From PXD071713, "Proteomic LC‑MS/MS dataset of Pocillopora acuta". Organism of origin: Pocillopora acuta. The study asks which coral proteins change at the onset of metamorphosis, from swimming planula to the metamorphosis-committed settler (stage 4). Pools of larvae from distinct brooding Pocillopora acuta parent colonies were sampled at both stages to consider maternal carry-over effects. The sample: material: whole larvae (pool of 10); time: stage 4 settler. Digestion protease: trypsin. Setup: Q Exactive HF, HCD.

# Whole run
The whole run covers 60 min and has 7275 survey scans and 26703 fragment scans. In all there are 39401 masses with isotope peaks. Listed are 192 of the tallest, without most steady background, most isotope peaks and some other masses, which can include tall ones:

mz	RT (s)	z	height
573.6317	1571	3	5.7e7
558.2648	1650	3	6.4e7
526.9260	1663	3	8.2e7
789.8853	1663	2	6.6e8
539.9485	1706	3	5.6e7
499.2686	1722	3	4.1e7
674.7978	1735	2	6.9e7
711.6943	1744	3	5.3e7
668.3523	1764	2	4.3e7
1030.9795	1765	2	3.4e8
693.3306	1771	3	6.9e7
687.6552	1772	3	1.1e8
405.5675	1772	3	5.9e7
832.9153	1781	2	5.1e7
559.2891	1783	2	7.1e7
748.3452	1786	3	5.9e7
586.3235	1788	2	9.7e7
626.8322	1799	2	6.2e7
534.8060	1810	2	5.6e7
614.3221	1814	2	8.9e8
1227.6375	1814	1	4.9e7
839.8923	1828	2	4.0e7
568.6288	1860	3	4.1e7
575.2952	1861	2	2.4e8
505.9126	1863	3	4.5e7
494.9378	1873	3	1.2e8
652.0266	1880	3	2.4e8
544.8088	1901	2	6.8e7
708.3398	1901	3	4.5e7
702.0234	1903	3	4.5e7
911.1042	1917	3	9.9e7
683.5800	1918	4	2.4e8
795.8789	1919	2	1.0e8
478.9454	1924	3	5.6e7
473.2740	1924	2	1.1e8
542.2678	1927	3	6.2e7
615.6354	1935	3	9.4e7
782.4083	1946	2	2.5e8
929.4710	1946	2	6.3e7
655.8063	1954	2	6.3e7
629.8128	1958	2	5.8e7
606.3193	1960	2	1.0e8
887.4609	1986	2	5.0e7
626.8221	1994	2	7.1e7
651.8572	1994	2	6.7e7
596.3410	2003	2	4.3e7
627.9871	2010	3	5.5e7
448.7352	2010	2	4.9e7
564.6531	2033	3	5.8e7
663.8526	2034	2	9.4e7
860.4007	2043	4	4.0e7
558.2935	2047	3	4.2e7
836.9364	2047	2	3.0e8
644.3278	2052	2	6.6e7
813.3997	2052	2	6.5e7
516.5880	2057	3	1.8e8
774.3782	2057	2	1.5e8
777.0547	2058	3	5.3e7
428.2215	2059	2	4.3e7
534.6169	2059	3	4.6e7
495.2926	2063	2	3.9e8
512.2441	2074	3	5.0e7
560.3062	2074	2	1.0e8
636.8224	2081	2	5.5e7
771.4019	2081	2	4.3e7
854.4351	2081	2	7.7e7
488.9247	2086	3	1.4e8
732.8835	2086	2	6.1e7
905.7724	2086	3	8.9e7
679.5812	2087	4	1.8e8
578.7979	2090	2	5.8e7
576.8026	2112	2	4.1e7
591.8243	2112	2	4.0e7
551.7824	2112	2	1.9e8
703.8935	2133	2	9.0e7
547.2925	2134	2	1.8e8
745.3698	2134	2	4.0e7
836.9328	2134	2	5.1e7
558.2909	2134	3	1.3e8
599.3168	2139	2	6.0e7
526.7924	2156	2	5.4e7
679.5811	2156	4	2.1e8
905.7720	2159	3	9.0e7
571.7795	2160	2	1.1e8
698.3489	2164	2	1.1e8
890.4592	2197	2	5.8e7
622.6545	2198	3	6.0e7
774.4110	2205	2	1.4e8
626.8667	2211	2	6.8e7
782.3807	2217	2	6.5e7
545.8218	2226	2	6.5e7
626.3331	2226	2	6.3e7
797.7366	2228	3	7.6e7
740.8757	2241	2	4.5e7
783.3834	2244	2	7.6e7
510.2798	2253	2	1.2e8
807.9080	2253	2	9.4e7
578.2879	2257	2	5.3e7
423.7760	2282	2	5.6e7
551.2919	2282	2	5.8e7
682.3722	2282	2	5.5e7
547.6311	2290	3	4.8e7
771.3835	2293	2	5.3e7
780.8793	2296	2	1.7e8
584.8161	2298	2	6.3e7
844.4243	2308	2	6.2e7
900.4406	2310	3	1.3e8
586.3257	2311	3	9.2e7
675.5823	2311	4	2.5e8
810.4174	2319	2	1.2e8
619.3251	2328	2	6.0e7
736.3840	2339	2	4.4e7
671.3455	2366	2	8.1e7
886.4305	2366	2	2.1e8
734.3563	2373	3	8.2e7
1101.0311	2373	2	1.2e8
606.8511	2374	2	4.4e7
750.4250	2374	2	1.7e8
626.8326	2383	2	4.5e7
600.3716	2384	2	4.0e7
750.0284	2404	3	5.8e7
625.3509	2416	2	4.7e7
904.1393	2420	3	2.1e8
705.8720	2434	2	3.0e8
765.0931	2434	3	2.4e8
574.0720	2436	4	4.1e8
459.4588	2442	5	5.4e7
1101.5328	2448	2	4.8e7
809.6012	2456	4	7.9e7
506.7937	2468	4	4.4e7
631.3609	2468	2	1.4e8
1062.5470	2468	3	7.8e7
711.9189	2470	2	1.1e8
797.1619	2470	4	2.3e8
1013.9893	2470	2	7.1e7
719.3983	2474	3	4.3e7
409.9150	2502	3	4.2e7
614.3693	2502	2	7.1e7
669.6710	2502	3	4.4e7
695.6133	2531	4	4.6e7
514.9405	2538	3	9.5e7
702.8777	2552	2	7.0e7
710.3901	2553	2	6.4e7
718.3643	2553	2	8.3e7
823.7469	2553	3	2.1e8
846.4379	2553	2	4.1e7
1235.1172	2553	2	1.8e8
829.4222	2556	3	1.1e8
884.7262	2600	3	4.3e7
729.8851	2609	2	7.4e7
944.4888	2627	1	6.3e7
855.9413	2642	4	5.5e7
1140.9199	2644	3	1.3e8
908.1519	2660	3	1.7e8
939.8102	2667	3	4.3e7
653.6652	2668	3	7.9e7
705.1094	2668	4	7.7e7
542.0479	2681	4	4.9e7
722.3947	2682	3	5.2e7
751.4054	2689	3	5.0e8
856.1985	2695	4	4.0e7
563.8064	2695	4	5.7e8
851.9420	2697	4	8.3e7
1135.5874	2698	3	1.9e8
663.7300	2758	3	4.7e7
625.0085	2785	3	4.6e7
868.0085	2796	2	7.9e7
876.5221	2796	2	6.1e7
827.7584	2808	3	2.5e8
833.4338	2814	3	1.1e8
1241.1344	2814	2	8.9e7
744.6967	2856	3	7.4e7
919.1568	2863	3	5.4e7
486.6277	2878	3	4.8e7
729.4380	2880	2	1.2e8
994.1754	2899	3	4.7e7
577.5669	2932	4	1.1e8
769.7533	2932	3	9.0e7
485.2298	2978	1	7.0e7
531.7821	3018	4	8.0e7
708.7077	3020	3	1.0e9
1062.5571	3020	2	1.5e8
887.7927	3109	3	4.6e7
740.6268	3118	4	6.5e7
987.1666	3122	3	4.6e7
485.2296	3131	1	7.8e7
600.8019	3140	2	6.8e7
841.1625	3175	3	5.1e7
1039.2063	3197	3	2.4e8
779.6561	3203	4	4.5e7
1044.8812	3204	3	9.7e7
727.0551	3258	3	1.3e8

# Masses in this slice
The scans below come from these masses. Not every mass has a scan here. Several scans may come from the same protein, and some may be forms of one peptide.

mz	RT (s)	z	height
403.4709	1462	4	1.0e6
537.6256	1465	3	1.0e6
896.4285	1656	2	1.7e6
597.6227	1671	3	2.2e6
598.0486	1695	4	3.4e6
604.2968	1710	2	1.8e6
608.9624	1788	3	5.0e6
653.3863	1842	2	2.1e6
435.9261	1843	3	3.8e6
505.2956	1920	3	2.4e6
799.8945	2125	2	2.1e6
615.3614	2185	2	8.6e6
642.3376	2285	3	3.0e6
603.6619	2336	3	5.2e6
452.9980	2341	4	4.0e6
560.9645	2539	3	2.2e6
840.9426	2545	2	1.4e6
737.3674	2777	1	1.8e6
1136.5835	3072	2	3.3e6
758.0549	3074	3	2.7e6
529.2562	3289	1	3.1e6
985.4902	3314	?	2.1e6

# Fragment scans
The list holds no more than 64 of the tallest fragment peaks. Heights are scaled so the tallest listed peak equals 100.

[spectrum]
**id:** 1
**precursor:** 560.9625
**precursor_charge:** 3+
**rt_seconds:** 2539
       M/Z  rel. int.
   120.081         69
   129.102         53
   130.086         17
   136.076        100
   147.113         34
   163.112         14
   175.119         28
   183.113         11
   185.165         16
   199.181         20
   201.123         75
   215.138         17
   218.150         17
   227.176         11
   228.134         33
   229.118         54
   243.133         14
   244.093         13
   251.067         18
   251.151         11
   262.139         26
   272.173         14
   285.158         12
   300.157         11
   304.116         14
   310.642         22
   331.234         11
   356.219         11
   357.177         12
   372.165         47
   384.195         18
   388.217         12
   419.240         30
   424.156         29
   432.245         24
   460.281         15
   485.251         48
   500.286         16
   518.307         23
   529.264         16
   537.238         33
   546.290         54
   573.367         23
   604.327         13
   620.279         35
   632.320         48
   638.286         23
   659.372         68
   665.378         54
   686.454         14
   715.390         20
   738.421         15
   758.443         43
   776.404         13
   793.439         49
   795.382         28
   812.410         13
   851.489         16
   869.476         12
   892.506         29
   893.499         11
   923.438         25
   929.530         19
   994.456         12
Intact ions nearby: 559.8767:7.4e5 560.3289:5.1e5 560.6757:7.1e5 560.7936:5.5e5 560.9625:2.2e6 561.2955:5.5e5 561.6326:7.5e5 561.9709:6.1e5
Fragment ions: 147.113 = y1+ | 262.139 = y2+ | 432.245 = y4+ | 546.290 = y5+ | 659.372 = y6+ | 758.443 = y7+ | 372.165 = b3+ | 485.251 = b4+ | 243.133 = b4++ | 632.320 = b5+ | 795.382 = b6+ | 923.438 = b7+ | 129.102 = y1-H2O+ | 130.086 = y1-NH3+ | 529.264 = y5-NH3+ | 869.476 = y8-NH3+ | 604.327 = a5+ | 228.134 = int QV | 251.151 = int HI | 120.081 = imm F | 136.076 = imm Y
Best hit: SFHIFYQVLNGLDK (99%)
Protein: Myosin motor domain-containing protein (pdam_00005731, A0A3M6UZZ8, Pocillopora damicornis)
Probable co-eluting peptide: DIVQFVPFR (2+), giving 175.119 = y1+ | 229.118 = b2+ | 419.240 = y3+ | 518.307 = y4+ | 665.378 = y5+ | 793.439 = y6+ | 892.506 = y7+

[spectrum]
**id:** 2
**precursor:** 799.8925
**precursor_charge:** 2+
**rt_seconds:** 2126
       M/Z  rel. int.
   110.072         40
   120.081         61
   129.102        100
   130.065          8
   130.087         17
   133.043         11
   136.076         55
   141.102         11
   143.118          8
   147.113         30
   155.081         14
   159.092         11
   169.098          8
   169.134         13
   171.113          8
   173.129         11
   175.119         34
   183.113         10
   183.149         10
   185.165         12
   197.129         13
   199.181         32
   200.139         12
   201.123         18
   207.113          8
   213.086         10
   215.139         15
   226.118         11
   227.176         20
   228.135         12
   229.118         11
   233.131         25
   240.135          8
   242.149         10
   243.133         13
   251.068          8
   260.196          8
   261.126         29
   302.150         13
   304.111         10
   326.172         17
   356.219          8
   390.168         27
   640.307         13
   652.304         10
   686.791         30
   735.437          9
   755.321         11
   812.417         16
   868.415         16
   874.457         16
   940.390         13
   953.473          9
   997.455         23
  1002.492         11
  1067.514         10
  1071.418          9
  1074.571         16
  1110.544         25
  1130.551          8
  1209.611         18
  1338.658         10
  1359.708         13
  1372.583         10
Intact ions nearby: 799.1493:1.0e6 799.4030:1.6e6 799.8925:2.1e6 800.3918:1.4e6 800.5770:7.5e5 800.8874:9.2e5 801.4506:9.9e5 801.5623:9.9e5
Fragment ions: 175.119 = y1+ | 640.307 = y5+ | 755.321 = y6+ | 868.415 = y7+ | 997.455 = y8+ | 1110.544 = y9+ | 1209.611 = y10+ | 1338.658 = y11+ | 261.126 = b2+ | 390.168 = b3+ | 197.129 = b2-CH4SO+ | 326.172 = b3-CH4SO+ | 233.131 = a2+ | 356.219 = int LEL | 136.076 = imm Y
Best hit: M[Oxidation]LEVLELDTNSYR (99%)
Protein: Myosin motor domain-containing protein (pdam_00005731, A0A3M6UZZ8, Pocillopora damicornis)

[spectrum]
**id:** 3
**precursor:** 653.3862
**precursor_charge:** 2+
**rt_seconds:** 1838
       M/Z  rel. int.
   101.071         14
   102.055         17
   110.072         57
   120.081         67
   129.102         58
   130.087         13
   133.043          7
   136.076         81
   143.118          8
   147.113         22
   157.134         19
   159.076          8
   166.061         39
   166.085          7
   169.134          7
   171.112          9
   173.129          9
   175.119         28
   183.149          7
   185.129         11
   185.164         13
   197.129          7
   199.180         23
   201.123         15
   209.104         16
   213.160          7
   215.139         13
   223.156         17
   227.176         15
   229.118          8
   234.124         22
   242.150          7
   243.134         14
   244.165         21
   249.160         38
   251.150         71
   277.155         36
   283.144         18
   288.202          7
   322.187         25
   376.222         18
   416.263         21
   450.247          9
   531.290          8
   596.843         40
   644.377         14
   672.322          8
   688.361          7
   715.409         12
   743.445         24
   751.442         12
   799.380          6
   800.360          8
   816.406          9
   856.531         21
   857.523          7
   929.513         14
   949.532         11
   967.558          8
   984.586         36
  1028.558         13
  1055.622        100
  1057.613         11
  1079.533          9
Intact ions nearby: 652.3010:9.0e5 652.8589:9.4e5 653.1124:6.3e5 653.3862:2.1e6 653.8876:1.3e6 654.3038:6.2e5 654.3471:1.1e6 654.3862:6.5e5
Fragment ions: 175.119 = y1+ | 288.202 = y2+ | 416.263 = y3+ | 531.290 = y4+ | 644.377 = y5+ | 743.445 = y6+ | 856.531 = y7+ | 984.586 = y8+ | 1055.622 = y9+ | 596.843 = y10++ | 251.150 = b2+ | 322.187 = b3+ | 450.247 = b4+ | 967.558 = y8-NH3+ | 223.156 = a2+ | 101.071 = imm Q | 110.072 = imm H
Best hit: IHAQLVLDQLR (99%)
Protein: Myosin motor domain-containing protein (pdam_00005731, A0A3M6UZZ8, Pocillopora damicornis)

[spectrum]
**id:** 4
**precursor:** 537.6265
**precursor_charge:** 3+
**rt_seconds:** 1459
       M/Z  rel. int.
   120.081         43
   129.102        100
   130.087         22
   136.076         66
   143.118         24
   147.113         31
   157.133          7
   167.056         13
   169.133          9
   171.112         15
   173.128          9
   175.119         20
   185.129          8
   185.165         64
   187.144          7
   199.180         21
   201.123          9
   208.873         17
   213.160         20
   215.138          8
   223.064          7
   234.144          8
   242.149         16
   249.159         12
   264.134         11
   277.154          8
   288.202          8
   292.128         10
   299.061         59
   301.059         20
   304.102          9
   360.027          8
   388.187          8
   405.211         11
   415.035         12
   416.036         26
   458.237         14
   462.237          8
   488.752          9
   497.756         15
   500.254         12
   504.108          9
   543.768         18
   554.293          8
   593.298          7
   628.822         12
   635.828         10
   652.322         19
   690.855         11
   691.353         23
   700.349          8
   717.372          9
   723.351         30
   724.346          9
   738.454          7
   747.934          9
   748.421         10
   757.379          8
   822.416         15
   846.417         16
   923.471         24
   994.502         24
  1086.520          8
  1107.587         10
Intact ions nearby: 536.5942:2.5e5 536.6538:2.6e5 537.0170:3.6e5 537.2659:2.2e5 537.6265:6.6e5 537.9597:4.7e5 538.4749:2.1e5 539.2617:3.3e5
Fragment ions: 147.113 = y1+ | 234.144 = y2+ | 458.237 = y4+ | 652.322 = y6+ | 723.351 = y7+ | 822.416 = y8+ | 923.471 = y9+ | 462.237 = y9++ | 994.502 = y10+ | 497.756 = y10++ | 1107.587 = y11+ | 554.293 = y11++ | 635.828 = y12++ | 213.160 = b2+ | 129.102 = y1-H2O+ | 130.087 = y1-NH3+ | 488.752 = y10-H2O++ | 690.855 = y13-H2O++ | 691.353 = y13-NH3++ | 185.165 = a2+ | 405.211 = int IQY | 136.076 = imm Y
Best hit: VIQYLATVAGHSHSK (99%)
Protein: Myosin motor domain-containing protein (pdam_00005731, A0A3M6UZZ8, Pocillopora damicornis)

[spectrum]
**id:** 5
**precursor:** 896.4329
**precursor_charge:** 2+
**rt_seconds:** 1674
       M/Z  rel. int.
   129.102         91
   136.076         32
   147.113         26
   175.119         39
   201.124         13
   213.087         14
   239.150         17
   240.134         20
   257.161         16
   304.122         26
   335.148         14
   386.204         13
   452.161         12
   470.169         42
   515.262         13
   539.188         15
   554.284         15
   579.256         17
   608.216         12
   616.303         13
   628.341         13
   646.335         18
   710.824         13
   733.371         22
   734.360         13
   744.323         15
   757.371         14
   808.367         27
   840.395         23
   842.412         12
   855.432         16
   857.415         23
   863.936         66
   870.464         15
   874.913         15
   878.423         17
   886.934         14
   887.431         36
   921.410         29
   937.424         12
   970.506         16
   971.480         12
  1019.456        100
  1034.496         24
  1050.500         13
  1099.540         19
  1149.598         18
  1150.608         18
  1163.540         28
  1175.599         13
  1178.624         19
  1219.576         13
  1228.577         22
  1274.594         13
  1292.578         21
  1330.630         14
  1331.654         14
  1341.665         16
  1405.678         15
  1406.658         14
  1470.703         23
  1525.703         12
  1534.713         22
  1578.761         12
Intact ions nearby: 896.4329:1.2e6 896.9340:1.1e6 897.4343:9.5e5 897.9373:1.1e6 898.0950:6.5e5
Fragment ions: 175.119 = y1+ | 579.256 = y4+ | 921.410 = y7+ | 1034.496 = y8+ | 1163.540 = y9+ | 1292.578 = y10+ | 1405.678 = y11+ | 1534.713 = y12+ | 257.161 = b2+ | 386.204 = b3+ | 628.341 = b5+ | 757.371 = b6+ | 870.464 = b7+ | 515.262 = y4-CH4SO+ | 857.415 = y7-CH4SO+ | 1099.540 = y9-CH4SO+ | 1228.577 = y10-CH4SO+ | 1341.665 = y11-CH4SO+ | 1470.703 = y12-CH4SO+ | 239.150 = b2-H2O+ | 240.134 = b2-NH3+ | 863.936 = parent-CH4SO++ | 886.934 = parent-H2O++ | 887.431 = parent-NH3++
Best hit: KQELEELLNDQM[Oxidation]ER as its M+1 isotope (99%)
Protein: Myosin motor domain-containing protein (pdam_00005731, A0A3M6UZZ8, Pocillopora damicornis)

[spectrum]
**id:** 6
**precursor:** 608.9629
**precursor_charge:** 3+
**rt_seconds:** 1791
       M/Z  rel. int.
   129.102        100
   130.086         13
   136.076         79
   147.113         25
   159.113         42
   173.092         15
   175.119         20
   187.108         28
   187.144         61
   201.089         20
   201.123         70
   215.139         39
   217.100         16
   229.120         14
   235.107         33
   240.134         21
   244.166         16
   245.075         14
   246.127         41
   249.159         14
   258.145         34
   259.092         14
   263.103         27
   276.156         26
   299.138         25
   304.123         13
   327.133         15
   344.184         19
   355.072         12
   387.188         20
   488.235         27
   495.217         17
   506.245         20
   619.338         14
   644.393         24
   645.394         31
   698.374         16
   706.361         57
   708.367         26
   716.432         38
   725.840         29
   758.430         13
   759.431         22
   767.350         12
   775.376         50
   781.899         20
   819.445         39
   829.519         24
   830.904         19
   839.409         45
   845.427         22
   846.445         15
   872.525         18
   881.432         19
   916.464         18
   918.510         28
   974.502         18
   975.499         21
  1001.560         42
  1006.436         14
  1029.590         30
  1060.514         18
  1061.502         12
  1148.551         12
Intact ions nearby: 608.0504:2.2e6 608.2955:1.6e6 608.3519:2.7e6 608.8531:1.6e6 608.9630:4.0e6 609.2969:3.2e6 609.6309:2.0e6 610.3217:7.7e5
Fragment ions: 147.113 = y1+ | 276.156 = y2+ | 506.245 = y4+ | 706.361 = y6+ | 819.445 = y7+ | 918.510 = y8+ | 781.899 = y13++ | 839.409 = y14++ | 263.103 = b2+ | 1006.436 = b8+ | 775.376 = b13++ | 129.102 = y1-H2O+ | 130.086 = y1-NH3+ | 258.145 = y2-H2O+ | 387.188 = y3-H2O+ | 488.235 = y4-H2O+ | 1029.590 = y9-NH3+ | 708.367 = y12-H2O++ | 830.904 = y14-NH3++ | 235.107 = a2+ | 344.184 = int LTE
Best hit: FDEEEEKVLSLTEEK (99%)
Protein: Myosin motor domain-containing protein (pdam_00005731, A0A3M6UZZ8, Pocillopora damicornis)

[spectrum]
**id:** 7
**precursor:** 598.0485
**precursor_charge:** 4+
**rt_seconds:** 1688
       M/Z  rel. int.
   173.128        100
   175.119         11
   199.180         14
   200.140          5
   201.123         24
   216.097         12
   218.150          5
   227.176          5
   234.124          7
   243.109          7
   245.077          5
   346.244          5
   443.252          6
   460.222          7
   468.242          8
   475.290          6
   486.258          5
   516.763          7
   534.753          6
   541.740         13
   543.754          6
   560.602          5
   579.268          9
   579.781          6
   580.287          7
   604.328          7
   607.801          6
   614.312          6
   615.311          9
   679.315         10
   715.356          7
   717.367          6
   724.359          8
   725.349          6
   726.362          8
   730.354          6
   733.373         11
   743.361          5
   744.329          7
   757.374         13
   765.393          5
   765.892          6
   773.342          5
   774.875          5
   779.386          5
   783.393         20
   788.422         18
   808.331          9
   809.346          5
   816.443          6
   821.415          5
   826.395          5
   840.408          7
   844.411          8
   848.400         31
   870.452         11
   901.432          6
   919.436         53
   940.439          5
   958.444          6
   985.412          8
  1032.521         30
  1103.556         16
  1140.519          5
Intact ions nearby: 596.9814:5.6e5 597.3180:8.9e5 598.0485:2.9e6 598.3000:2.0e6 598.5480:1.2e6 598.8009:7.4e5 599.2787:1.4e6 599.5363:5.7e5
Fragment ions: 218.150 = y2+ | 346.244 = y3+ | 475.290 = y4+ | 604.328 = y5+ | 733.373 = y6+ | 848.400 = y7+ | 919.436 = y8+ | 460.222 = y8++ | 1032.521 = y9+ | 516.763 = y9++ | 1103.556 = y10+ | 730.354 = y19+++ | 201.123 = b2+ | 579.781 = b10++ | 200.140 = y2-H2O+ | 715.356 = y6-H2O+ | 901.432 = y8-H2O+ | 607.801 = y11-NH3++ | 173.128 = a2+ | 216.097 = int TN | 243.109 = int NQ | 245.077 = int ED | 486.258 = int LEDK | 580.287 = b10++ isotope
Best hit: SLEDKLQETNQALADEEEKAK (99%)
Protein: Myosin motor domain-containing protein (pdam_00005731, A0A3M6UZZ8, Pocillopora damicornis)

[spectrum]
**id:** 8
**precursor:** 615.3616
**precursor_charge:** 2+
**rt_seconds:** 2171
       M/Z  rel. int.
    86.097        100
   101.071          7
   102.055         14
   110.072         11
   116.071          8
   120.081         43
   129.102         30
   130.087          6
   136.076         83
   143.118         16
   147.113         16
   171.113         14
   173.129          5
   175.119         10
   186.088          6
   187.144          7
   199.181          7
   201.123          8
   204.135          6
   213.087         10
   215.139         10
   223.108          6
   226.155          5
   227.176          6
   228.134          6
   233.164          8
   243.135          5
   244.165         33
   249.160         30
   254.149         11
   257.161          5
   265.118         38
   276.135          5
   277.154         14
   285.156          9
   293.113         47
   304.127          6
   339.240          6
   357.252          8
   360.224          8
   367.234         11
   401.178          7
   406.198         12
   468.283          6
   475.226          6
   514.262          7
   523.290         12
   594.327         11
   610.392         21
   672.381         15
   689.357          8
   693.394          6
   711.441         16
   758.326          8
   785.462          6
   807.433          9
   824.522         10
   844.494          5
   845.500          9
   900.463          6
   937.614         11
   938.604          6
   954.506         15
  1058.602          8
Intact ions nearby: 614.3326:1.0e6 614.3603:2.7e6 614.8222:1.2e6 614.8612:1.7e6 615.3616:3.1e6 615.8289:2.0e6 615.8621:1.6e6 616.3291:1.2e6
Fragment ions: 147.113 = y1+ | 244.165 = y2+ | 357.252 = y3+ | 610.392 = y6+ | 711.441 = y7+ | 824.522 = y8+ | 937.614 = y9+ | 293.113 = b2+ | 406.198 = b3+ | 129.102 = y1-H2O+ | 130.087 = y1-NH3+ | 226.155 = y2-H2O+ | 339.240 = y3-H2O+ | 265.118 = a2+ | 187.144 = int LT-CO | 199.181 = int LL-CO | 215.139 = int LT | 227.176 = int LL | 243.135 = int EL | 254.149 = int PGV | 367.234 = int PGVI | 86.097 = imm L/I | 102.055 = imm E | 136.076 = imm Y
Best hit: YELLTPGVIPK (99%)
Protein: Myosin motor domain-containing protein (pdam_00005731, A0A3M6UZZ8, Pocillopora damicornis)

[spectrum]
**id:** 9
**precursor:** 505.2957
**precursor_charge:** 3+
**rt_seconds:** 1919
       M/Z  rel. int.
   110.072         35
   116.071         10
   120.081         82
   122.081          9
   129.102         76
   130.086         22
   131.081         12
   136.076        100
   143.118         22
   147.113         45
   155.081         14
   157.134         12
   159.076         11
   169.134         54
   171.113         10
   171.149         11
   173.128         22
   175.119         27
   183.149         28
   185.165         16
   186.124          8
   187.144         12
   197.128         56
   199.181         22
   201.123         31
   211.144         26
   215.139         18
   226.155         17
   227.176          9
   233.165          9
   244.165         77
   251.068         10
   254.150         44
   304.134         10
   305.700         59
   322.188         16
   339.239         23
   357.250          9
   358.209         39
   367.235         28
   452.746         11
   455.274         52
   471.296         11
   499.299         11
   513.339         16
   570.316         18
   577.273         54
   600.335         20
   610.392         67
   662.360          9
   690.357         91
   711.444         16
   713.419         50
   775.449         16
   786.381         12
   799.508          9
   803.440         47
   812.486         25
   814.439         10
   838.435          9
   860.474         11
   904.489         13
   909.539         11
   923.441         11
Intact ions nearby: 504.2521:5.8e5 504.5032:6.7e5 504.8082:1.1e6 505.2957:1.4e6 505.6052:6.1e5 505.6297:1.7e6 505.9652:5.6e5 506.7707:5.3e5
Compared with scan 8, the neutral mass is about 284.16 Da heavier. The peaks in common include scan 8's y1+, y2+, y3+, y6+ and y7+. Moved by the same mass: that scan's b2+ to 577.273 (b4+ here), b3+ to 690.357 (b5+ here).
Fragment ions: 147.113 = y1+ | 244.165 = y2+ | 357.250 = y3+ | 513.339 = y5+ | 610.392 = y6+ | 305.700 = y6++ | 711.444 = y7+ | 577.273 = b4+ | 690.357 = b5+ | 803.440 = b6+ | 904.489 = b7+ | 452.746 = b7++ | 129.102 = y1-H2O+ | 130.086 = y1-NH3+ | 226.155 = y2-H2O+ | 339.239 = y3-H2O+ | 570.316 = b10-H2O++ | 662.360 = a5+ | 775.449 = a6+ | 254.150 = int PGV | 367.235 = int PGVI | 136.076 = imm Y
Best hit: QRYELLTPGVIPK (99%)
Protein: Myosin motor domain-containing protein (pdam_00005731, A0A3M6UZZ8, Pocillopora damicornis)

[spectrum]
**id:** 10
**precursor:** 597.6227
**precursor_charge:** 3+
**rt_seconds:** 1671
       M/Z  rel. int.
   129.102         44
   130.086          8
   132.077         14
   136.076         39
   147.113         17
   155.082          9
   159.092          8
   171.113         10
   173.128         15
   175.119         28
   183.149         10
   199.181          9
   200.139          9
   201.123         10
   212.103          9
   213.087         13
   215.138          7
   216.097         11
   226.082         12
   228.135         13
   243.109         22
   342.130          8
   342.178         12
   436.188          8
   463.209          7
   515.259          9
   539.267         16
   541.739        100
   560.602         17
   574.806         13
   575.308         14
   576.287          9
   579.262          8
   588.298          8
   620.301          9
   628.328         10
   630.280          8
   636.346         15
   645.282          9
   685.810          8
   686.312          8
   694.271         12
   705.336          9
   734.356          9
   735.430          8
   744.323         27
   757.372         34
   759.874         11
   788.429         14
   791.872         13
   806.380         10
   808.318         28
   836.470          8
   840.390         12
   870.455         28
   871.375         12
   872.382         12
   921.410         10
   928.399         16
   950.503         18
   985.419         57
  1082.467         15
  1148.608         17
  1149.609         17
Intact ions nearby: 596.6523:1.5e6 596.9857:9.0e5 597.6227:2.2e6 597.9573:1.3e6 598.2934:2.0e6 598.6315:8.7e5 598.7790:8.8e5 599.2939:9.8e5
Fragment ions: 175.119 = y1+ | 579.262 = y4+ | 694.271 = y5+ | 808.318 = y6+ | 921.410 = y7+ | 628.328 = b5+ | 757.372 = b6+ | 870.455 = b7+ | 515.259 = y4-CH4SO+ | 630.280 = y5-CH4SO+ | 744.323 = y6-CH4SO+ | 576.287 = parent-CH4SO+++
Best hit: KQELEELLNDQM[Oxidation]ER (99%)
Protein: Myosin motor domain-containing protein (pdam_00005731, A0A3M6UZZ8, Pocillopora damicornis)
Probable co-eluting peptide: NQVALNPTNTVFDAKR (3+), giving 243.109 = b2+ | 342.178 = b3+ | 636.346 = y5+ | 950.503 = y8+ | 1148.608 = y10+

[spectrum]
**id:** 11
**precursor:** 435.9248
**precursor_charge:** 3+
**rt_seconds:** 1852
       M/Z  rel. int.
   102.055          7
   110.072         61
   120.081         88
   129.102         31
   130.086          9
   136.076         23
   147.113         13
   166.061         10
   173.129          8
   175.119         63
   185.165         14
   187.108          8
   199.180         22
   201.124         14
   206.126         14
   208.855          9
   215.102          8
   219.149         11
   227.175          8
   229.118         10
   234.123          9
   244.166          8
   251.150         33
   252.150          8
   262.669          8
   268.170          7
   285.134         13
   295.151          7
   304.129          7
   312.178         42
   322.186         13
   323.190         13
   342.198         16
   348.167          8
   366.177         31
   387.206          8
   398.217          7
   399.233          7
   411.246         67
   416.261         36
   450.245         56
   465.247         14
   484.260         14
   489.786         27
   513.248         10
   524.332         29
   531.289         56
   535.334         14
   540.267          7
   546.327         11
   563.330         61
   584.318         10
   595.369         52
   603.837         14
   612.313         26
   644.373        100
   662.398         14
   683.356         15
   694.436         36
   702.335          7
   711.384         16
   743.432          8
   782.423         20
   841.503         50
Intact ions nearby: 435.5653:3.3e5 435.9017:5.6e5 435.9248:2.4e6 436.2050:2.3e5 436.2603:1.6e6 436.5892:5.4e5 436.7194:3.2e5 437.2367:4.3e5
The same neutral mass as scan 3, at another charge and at about the same time. Recurring here: scan 3's b2+, b3+, b4+, y1+, y3+, y4+ and y5+.
Fragment ions: 175.119 = y1+ | 416.261 = y3+ | 531.289 = y4+ | 644.373 = y5+ | 251.150 = b2+ | 322.186 = b3+ | 450.245 = b4+ | 563.330 = b5+ | 662.398 = b6+ | 399.233 = y3-NH3+ | 323.190 = b6-NH3++ | 535.334 = a5+ | 110.072 = imm H
Best hit: IHAQLVLDQLR (99%)
Protein: Myosin motor domain-containing protein (pdam_00005731, A0A3M6UZZ8, Pocillopora damicornis)

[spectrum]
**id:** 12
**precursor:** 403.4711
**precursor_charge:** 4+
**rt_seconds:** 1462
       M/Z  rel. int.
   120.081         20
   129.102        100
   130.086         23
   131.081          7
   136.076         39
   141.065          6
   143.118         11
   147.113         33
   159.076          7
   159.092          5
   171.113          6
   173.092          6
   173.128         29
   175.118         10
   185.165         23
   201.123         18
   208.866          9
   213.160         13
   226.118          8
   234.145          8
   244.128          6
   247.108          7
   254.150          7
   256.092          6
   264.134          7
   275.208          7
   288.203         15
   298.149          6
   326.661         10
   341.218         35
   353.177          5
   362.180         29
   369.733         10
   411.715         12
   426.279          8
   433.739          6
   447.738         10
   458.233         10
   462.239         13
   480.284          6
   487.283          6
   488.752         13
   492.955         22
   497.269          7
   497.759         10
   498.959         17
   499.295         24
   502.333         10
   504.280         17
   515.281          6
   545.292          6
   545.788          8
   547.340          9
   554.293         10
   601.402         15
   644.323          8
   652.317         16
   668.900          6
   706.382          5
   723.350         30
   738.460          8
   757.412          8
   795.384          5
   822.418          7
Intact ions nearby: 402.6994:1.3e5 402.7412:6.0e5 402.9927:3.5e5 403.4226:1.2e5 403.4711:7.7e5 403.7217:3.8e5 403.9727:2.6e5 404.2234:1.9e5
Same neutral mass as scan 4, in a different charge state and at about the same time. Recurring here: that scan's y2+, y4+, y6+, y7+, y8+, y9++, y10++ and y11++.
Fragment ions: 147.113 = y1+ | 234.145 = y2+ | 458.233 = y4+ | 298.149 = y5++ | 652.317 = y6+ | 326.661 = y6++ | 723.350 = y7+ | 362.180 = y7++ | 822.418 = y8+ | 411.715 = y8++ | 462.239 = y9++ | 497.759 = y10++ | 554.293 = y11++ | 213.160 = b2+ | 341.218 = b3+ | 504.280 = b4+ | 129.102 = y1-H2O+ | 130.086 = y1-NH3+ | 353.177 = y7-H2O++ | 488.752 = y10-H2O++ | 545.292 = y11-H2O++ | 545.788 = y11-NH3++ | 185.165 = a2+ | 143.118 = int VA-CO | 171.113 = int VA | 173.092 = int AT | 173.128 = int TV-CO | 201.123 = int TV | 136.076 = imm Y
Best hit: VIQYLATVAGHSHSK (99%)
Protein: Myosin motor domain-containing protein (pdam_00005731, A0A3M6UZZ8, Pocillopora damicornis)

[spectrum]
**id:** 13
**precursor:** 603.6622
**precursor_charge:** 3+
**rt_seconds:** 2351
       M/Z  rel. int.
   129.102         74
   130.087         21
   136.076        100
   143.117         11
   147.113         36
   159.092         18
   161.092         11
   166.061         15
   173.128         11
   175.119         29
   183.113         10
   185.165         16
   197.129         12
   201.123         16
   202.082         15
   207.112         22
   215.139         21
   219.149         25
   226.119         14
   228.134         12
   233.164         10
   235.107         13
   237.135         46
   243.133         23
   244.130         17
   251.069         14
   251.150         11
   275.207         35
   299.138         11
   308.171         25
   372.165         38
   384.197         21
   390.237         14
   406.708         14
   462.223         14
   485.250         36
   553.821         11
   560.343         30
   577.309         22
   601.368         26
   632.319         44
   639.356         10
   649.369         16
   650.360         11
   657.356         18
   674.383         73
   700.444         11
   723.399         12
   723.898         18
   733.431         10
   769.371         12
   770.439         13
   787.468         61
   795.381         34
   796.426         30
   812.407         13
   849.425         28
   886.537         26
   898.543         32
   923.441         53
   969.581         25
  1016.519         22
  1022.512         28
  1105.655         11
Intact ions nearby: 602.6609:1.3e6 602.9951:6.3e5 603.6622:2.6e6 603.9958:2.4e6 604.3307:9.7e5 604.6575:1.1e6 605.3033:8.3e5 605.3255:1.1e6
Relative to scan 1, the neutral mass is about 128.10 Da heavier. The peaks in common include that scan's b3+, b4+, b5+, b6+, b7+ and y1+. Moved by the same mass: that scan's y2+ to 390.237 (y3+ here), y4+ to 560.343 (y5+ here), y5+ to 674.383 (y6+ here), y6+ to 787.468 (y7+ here), y7+ to 886.537 (y8+ here).
Fragment ions: 147.113 = y1+ | 275.207 = y2+ | 390.237 = y3+ | 560.343 = y5+ | 674.383 = y6+ | 787.468 = y7+ | 886.537 = y8+ | 235.107 = b2+ | 372.165 = b3+ | 485.250 = b4+ | 632.319 = b5+ | 795.381 = b6+ | 923.441 = b7+ | 462.223 = b7++ | 1022.512 = b8+ | 129.102 = y1-H2O+ | 130.087 = y1-NH3+ | 657.356 = y6-NH3+ | 770.439 = y7-NH3+ | 207.112 = a2+ | 228.134 = int QV | 244.130 = int DK | 251.150 = int HI | 136.076 = imm Y
Best hit: SFHIFYQVLNGLDKK (99%)
Protein: Myosin motor domain-containing protein (pdam_00005731, A0A3M6UZZ8, Pocillopora damicornis)

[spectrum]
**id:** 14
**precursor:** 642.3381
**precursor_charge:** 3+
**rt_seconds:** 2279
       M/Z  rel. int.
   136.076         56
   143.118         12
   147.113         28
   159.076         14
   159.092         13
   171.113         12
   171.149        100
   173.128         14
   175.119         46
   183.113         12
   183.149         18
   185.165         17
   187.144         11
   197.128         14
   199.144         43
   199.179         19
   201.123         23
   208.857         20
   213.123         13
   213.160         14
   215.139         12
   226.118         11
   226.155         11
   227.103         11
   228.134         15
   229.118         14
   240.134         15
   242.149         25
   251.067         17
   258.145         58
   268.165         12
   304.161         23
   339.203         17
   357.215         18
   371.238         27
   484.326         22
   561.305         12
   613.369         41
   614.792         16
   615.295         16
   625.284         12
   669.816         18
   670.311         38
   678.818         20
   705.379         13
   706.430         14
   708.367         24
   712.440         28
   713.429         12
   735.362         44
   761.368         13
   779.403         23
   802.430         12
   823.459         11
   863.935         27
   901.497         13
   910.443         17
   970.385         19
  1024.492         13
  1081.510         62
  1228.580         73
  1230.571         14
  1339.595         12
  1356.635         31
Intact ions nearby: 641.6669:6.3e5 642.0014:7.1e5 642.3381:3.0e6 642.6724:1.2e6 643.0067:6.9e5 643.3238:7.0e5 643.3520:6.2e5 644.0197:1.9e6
Fragment ions: 175.119 = y1+ | 304.161 = y2+ | 561.305 = y4+ | 708.367 = y5+ | 779.403 = y6+ | 910.443 = y7+ | 1024.492 = y8+ | 1081.510 = y9+ | 1228.580 = y10+ | 614.792 = y10++ | 1356.635 = y11+ | 678.818 = y11++ | 735.362 = y12++ | 863.935 = y15++ | 199.144 = b2+ | 357.215 = b4+ | 1339.595 = y11-NH3+ | 669.816 = y11-H2O++ | 670.311 = y11-NH3++ | 268.165 = b3-H2O+ | 339.203 = b4-H2O+ | 171.149 = a2+ | 143.118 = int AV-CO | 159.076 = int SA | 171.113 = int AV | 185.165 = int VL-CO | 213.160 = int VL | 240.134 = int KE-H2O | 242.149 = int LQ | 258.145 = int KE | 615.295 = y10++ isotope
Best hit: VVSAVLQFGNMAFKEER (99%)
Protein: Myosin motor domain-containing protein (pdam_00005731, A0A3M6UZZ8, Pocillopora damicornis)

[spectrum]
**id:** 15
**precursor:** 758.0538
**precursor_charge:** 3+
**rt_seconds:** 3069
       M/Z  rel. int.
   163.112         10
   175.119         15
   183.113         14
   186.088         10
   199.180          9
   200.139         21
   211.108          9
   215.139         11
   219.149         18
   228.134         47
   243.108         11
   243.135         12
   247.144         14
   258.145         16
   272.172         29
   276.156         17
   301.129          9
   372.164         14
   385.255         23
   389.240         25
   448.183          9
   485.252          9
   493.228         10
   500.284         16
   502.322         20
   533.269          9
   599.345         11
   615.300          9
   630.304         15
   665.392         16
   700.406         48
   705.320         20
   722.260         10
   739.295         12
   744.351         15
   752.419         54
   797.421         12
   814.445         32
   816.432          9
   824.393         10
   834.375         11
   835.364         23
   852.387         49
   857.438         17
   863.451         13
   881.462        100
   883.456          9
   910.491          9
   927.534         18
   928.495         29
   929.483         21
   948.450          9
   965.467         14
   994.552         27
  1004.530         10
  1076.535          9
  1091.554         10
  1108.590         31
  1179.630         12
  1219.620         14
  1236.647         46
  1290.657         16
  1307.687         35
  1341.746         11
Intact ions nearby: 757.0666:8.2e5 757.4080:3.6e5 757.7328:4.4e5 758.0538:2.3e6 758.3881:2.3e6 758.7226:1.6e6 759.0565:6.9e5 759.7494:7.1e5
Fragment ions: 276.156 = y2+ | 389.240 = y3+ | 502.322 = y4+ | 665.392 = y5+ | 752.419 = y6+ | 881.462 = y7+ | 994.552 = y8+ | 1108.590 = y9+ | 1179.630 = y10+ | 1236.647 = y11+ | 1307.687 = y12+ | 228.134 = b2+ | 705.320 = b7+ | 852.387 = b8+ | 965.467 = b9+ | 258.145 = y2-H2O+ | 863.451 = y7-H2O+ | 1091.554 = y9-NH3+ | 1219.620 = y11-NH3+ | 1290.657 = y12-NH3+ | 883.456 = y17-NH3++ | 211.108 = b2-NH3+ | 834.375 = b8-H2O+ | 835.364 = b8-NH3+ | 948.450 = b9-NH3+ | 200.139 = a2+ | 824.393 = a8+ | 186.088 = int AN | 215.139 = int IE-CO | 243.108 = int GAN | 243.135 = int IE | 448.183 = int NFDA | 493.228 = int IESY
Best hit: INFDASGFIAGANIESYLLEK (99%)
Protein: Myosin motor domain-containing protein (pdam_00005731, A0A3M6UZZ8, Pocillopora damicornis)

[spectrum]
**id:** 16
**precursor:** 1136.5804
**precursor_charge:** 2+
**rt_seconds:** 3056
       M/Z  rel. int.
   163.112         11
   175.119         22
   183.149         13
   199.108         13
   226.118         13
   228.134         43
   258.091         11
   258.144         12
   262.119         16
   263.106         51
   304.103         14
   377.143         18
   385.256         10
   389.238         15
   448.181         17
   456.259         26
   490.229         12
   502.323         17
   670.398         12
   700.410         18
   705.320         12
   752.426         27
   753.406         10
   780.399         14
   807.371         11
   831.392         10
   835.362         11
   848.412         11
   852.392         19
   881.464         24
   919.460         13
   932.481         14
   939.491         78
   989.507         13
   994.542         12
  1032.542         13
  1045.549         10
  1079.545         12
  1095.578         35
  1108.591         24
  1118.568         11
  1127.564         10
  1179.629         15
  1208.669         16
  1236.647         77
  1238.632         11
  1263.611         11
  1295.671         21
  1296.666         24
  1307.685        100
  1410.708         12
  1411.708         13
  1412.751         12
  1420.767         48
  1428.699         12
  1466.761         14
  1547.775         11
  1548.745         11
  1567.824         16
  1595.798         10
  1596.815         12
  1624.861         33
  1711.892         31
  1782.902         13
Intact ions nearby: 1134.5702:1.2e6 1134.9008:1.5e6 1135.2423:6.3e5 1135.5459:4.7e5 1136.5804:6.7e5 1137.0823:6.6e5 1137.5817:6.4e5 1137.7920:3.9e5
The same neutral mass as scan 15, at another charge and at about the same time. The peaks in common include scan 15's y4+, y6+, y7+, y8+, y9+, y10+, y11+ and y12+.
Fragment ions: 389.238 = y3+ | 502.323 = y4+ | 752.426 = y6+ | 881.464 = y7+ | 994.542 = y8+ | 1108.591 = y9+ | 1179.629 = y10+ | 1236.647 = y11+ | 1307.685 = y12+ | 1420.767 = y13+ | 1567.824 = y14+ | 1624.861 = y15+ | 1711.892 = y16+ | 228.134 = b2+ | 490.229 = b4+ | 705.320 = b7+ | 852.392 = b8+ | 258.144 = y2-H2O+ | 835.362 = b8-NH3+ | 1127.564 = parent-H2O++ | 262.119 = int NF | 377.143 = int NFD | 448.181 = int NFDA
Best hit: INFDASGFIAGANIESYLLEK (99%)
Protein: Myosin motor domain-containing protein (pdam_00005731, A0A3M6UZZ8, Pocillopora damicornis)

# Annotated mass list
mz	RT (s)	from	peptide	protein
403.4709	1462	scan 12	VIQYLATVAGHSHSK	Myosin motor domain-containing protein (A0A3M6UZZ8)
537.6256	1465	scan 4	VIQYLATVAGHSHSK	Myosin motor domain-containing protein (A0A3M6UZZ8)
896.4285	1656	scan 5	KQELEELLNDQM[Oxidation]ER as its M+1 isotope	Myosin motor domain-containing protein (A0A3M6UZZ8)
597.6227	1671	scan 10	KQELEELLNDQM[Oxidation]ER	Myosin motor domain-containing protein (A0A3M6UZZ8)
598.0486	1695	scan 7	SLEDKLQETNQALADEEEKAK	Myosin motor domain-containing protein (A0A3M6UZZ8)
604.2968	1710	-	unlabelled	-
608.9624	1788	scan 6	FDEEEEKVLSLTEEK	Myosin motor domain-containing protein (A0A3M6UZZ8)
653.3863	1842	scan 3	IHAQLVLDQLR	Myosin motor domain-containing protein (A0A3M6UZZ8)
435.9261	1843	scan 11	IHAQLVLDQLR	Myosin motor domain-containing protein (A0A3M6UZZ8)
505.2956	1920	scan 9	QRYELLTPGVIPK	Myosin motor domain-containing protein (A0A3M6UZZ8)
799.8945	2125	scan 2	M[Oxidation]LEVLELDTNSYR	Myosin motor domain-containing protein (A0A3M6UZZ8)
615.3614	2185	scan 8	YELLTPGVIPK	Myosin motor domain-containing protein (A0A3M6UZZ8)
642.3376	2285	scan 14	VVSAVLQFGNMAFKEER	Myosin motor domain-containing protein (A0A3M6UZZ8)
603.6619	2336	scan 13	SFHIFYQVLNGLDKK	Myosin motor domain-containing protein (A0A3M6UZZ8)
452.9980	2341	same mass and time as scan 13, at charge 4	SFHIFYQVLNGLDKK	Myosin motor domain-containing protein (A0A3M6UZZ8)
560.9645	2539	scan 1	SFHIFYQVLNGLDK	Myosin motor domain-containing protein (A0A3M6UZZ8)
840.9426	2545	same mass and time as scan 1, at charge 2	SFHIFYQVLNGLDK	Myosin motor domain-containing protein (A0A3M6UZZ8)
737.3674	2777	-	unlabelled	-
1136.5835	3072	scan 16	INFDASGFIAGANIESYLLEK	Myosin motor domain-containing protein (A0A3M6UZZ8)
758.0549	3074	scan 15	INFDASGFIAGANIESYLLEK	Myosin motor domain-containing protein (A0A3M6UZZ8)
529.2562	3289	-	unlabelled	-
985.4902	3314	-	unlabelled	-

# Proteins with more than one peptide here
- Scans 1, 2, 3, 4, 5, 6, 7, 8, 9, 10, 11, 12, 13, 14, 15 and 16: 12 peptides of Myosin motor domain-containing protein (pdam_00005731, A0A3M6UZZ8, Pocillopora damicornis). These scans cover residues 184-198, 260-280, 292-306, 361-377, 694-704, 730-742, 754-766, 921-949 and 1007-1027 of its 1976 residues.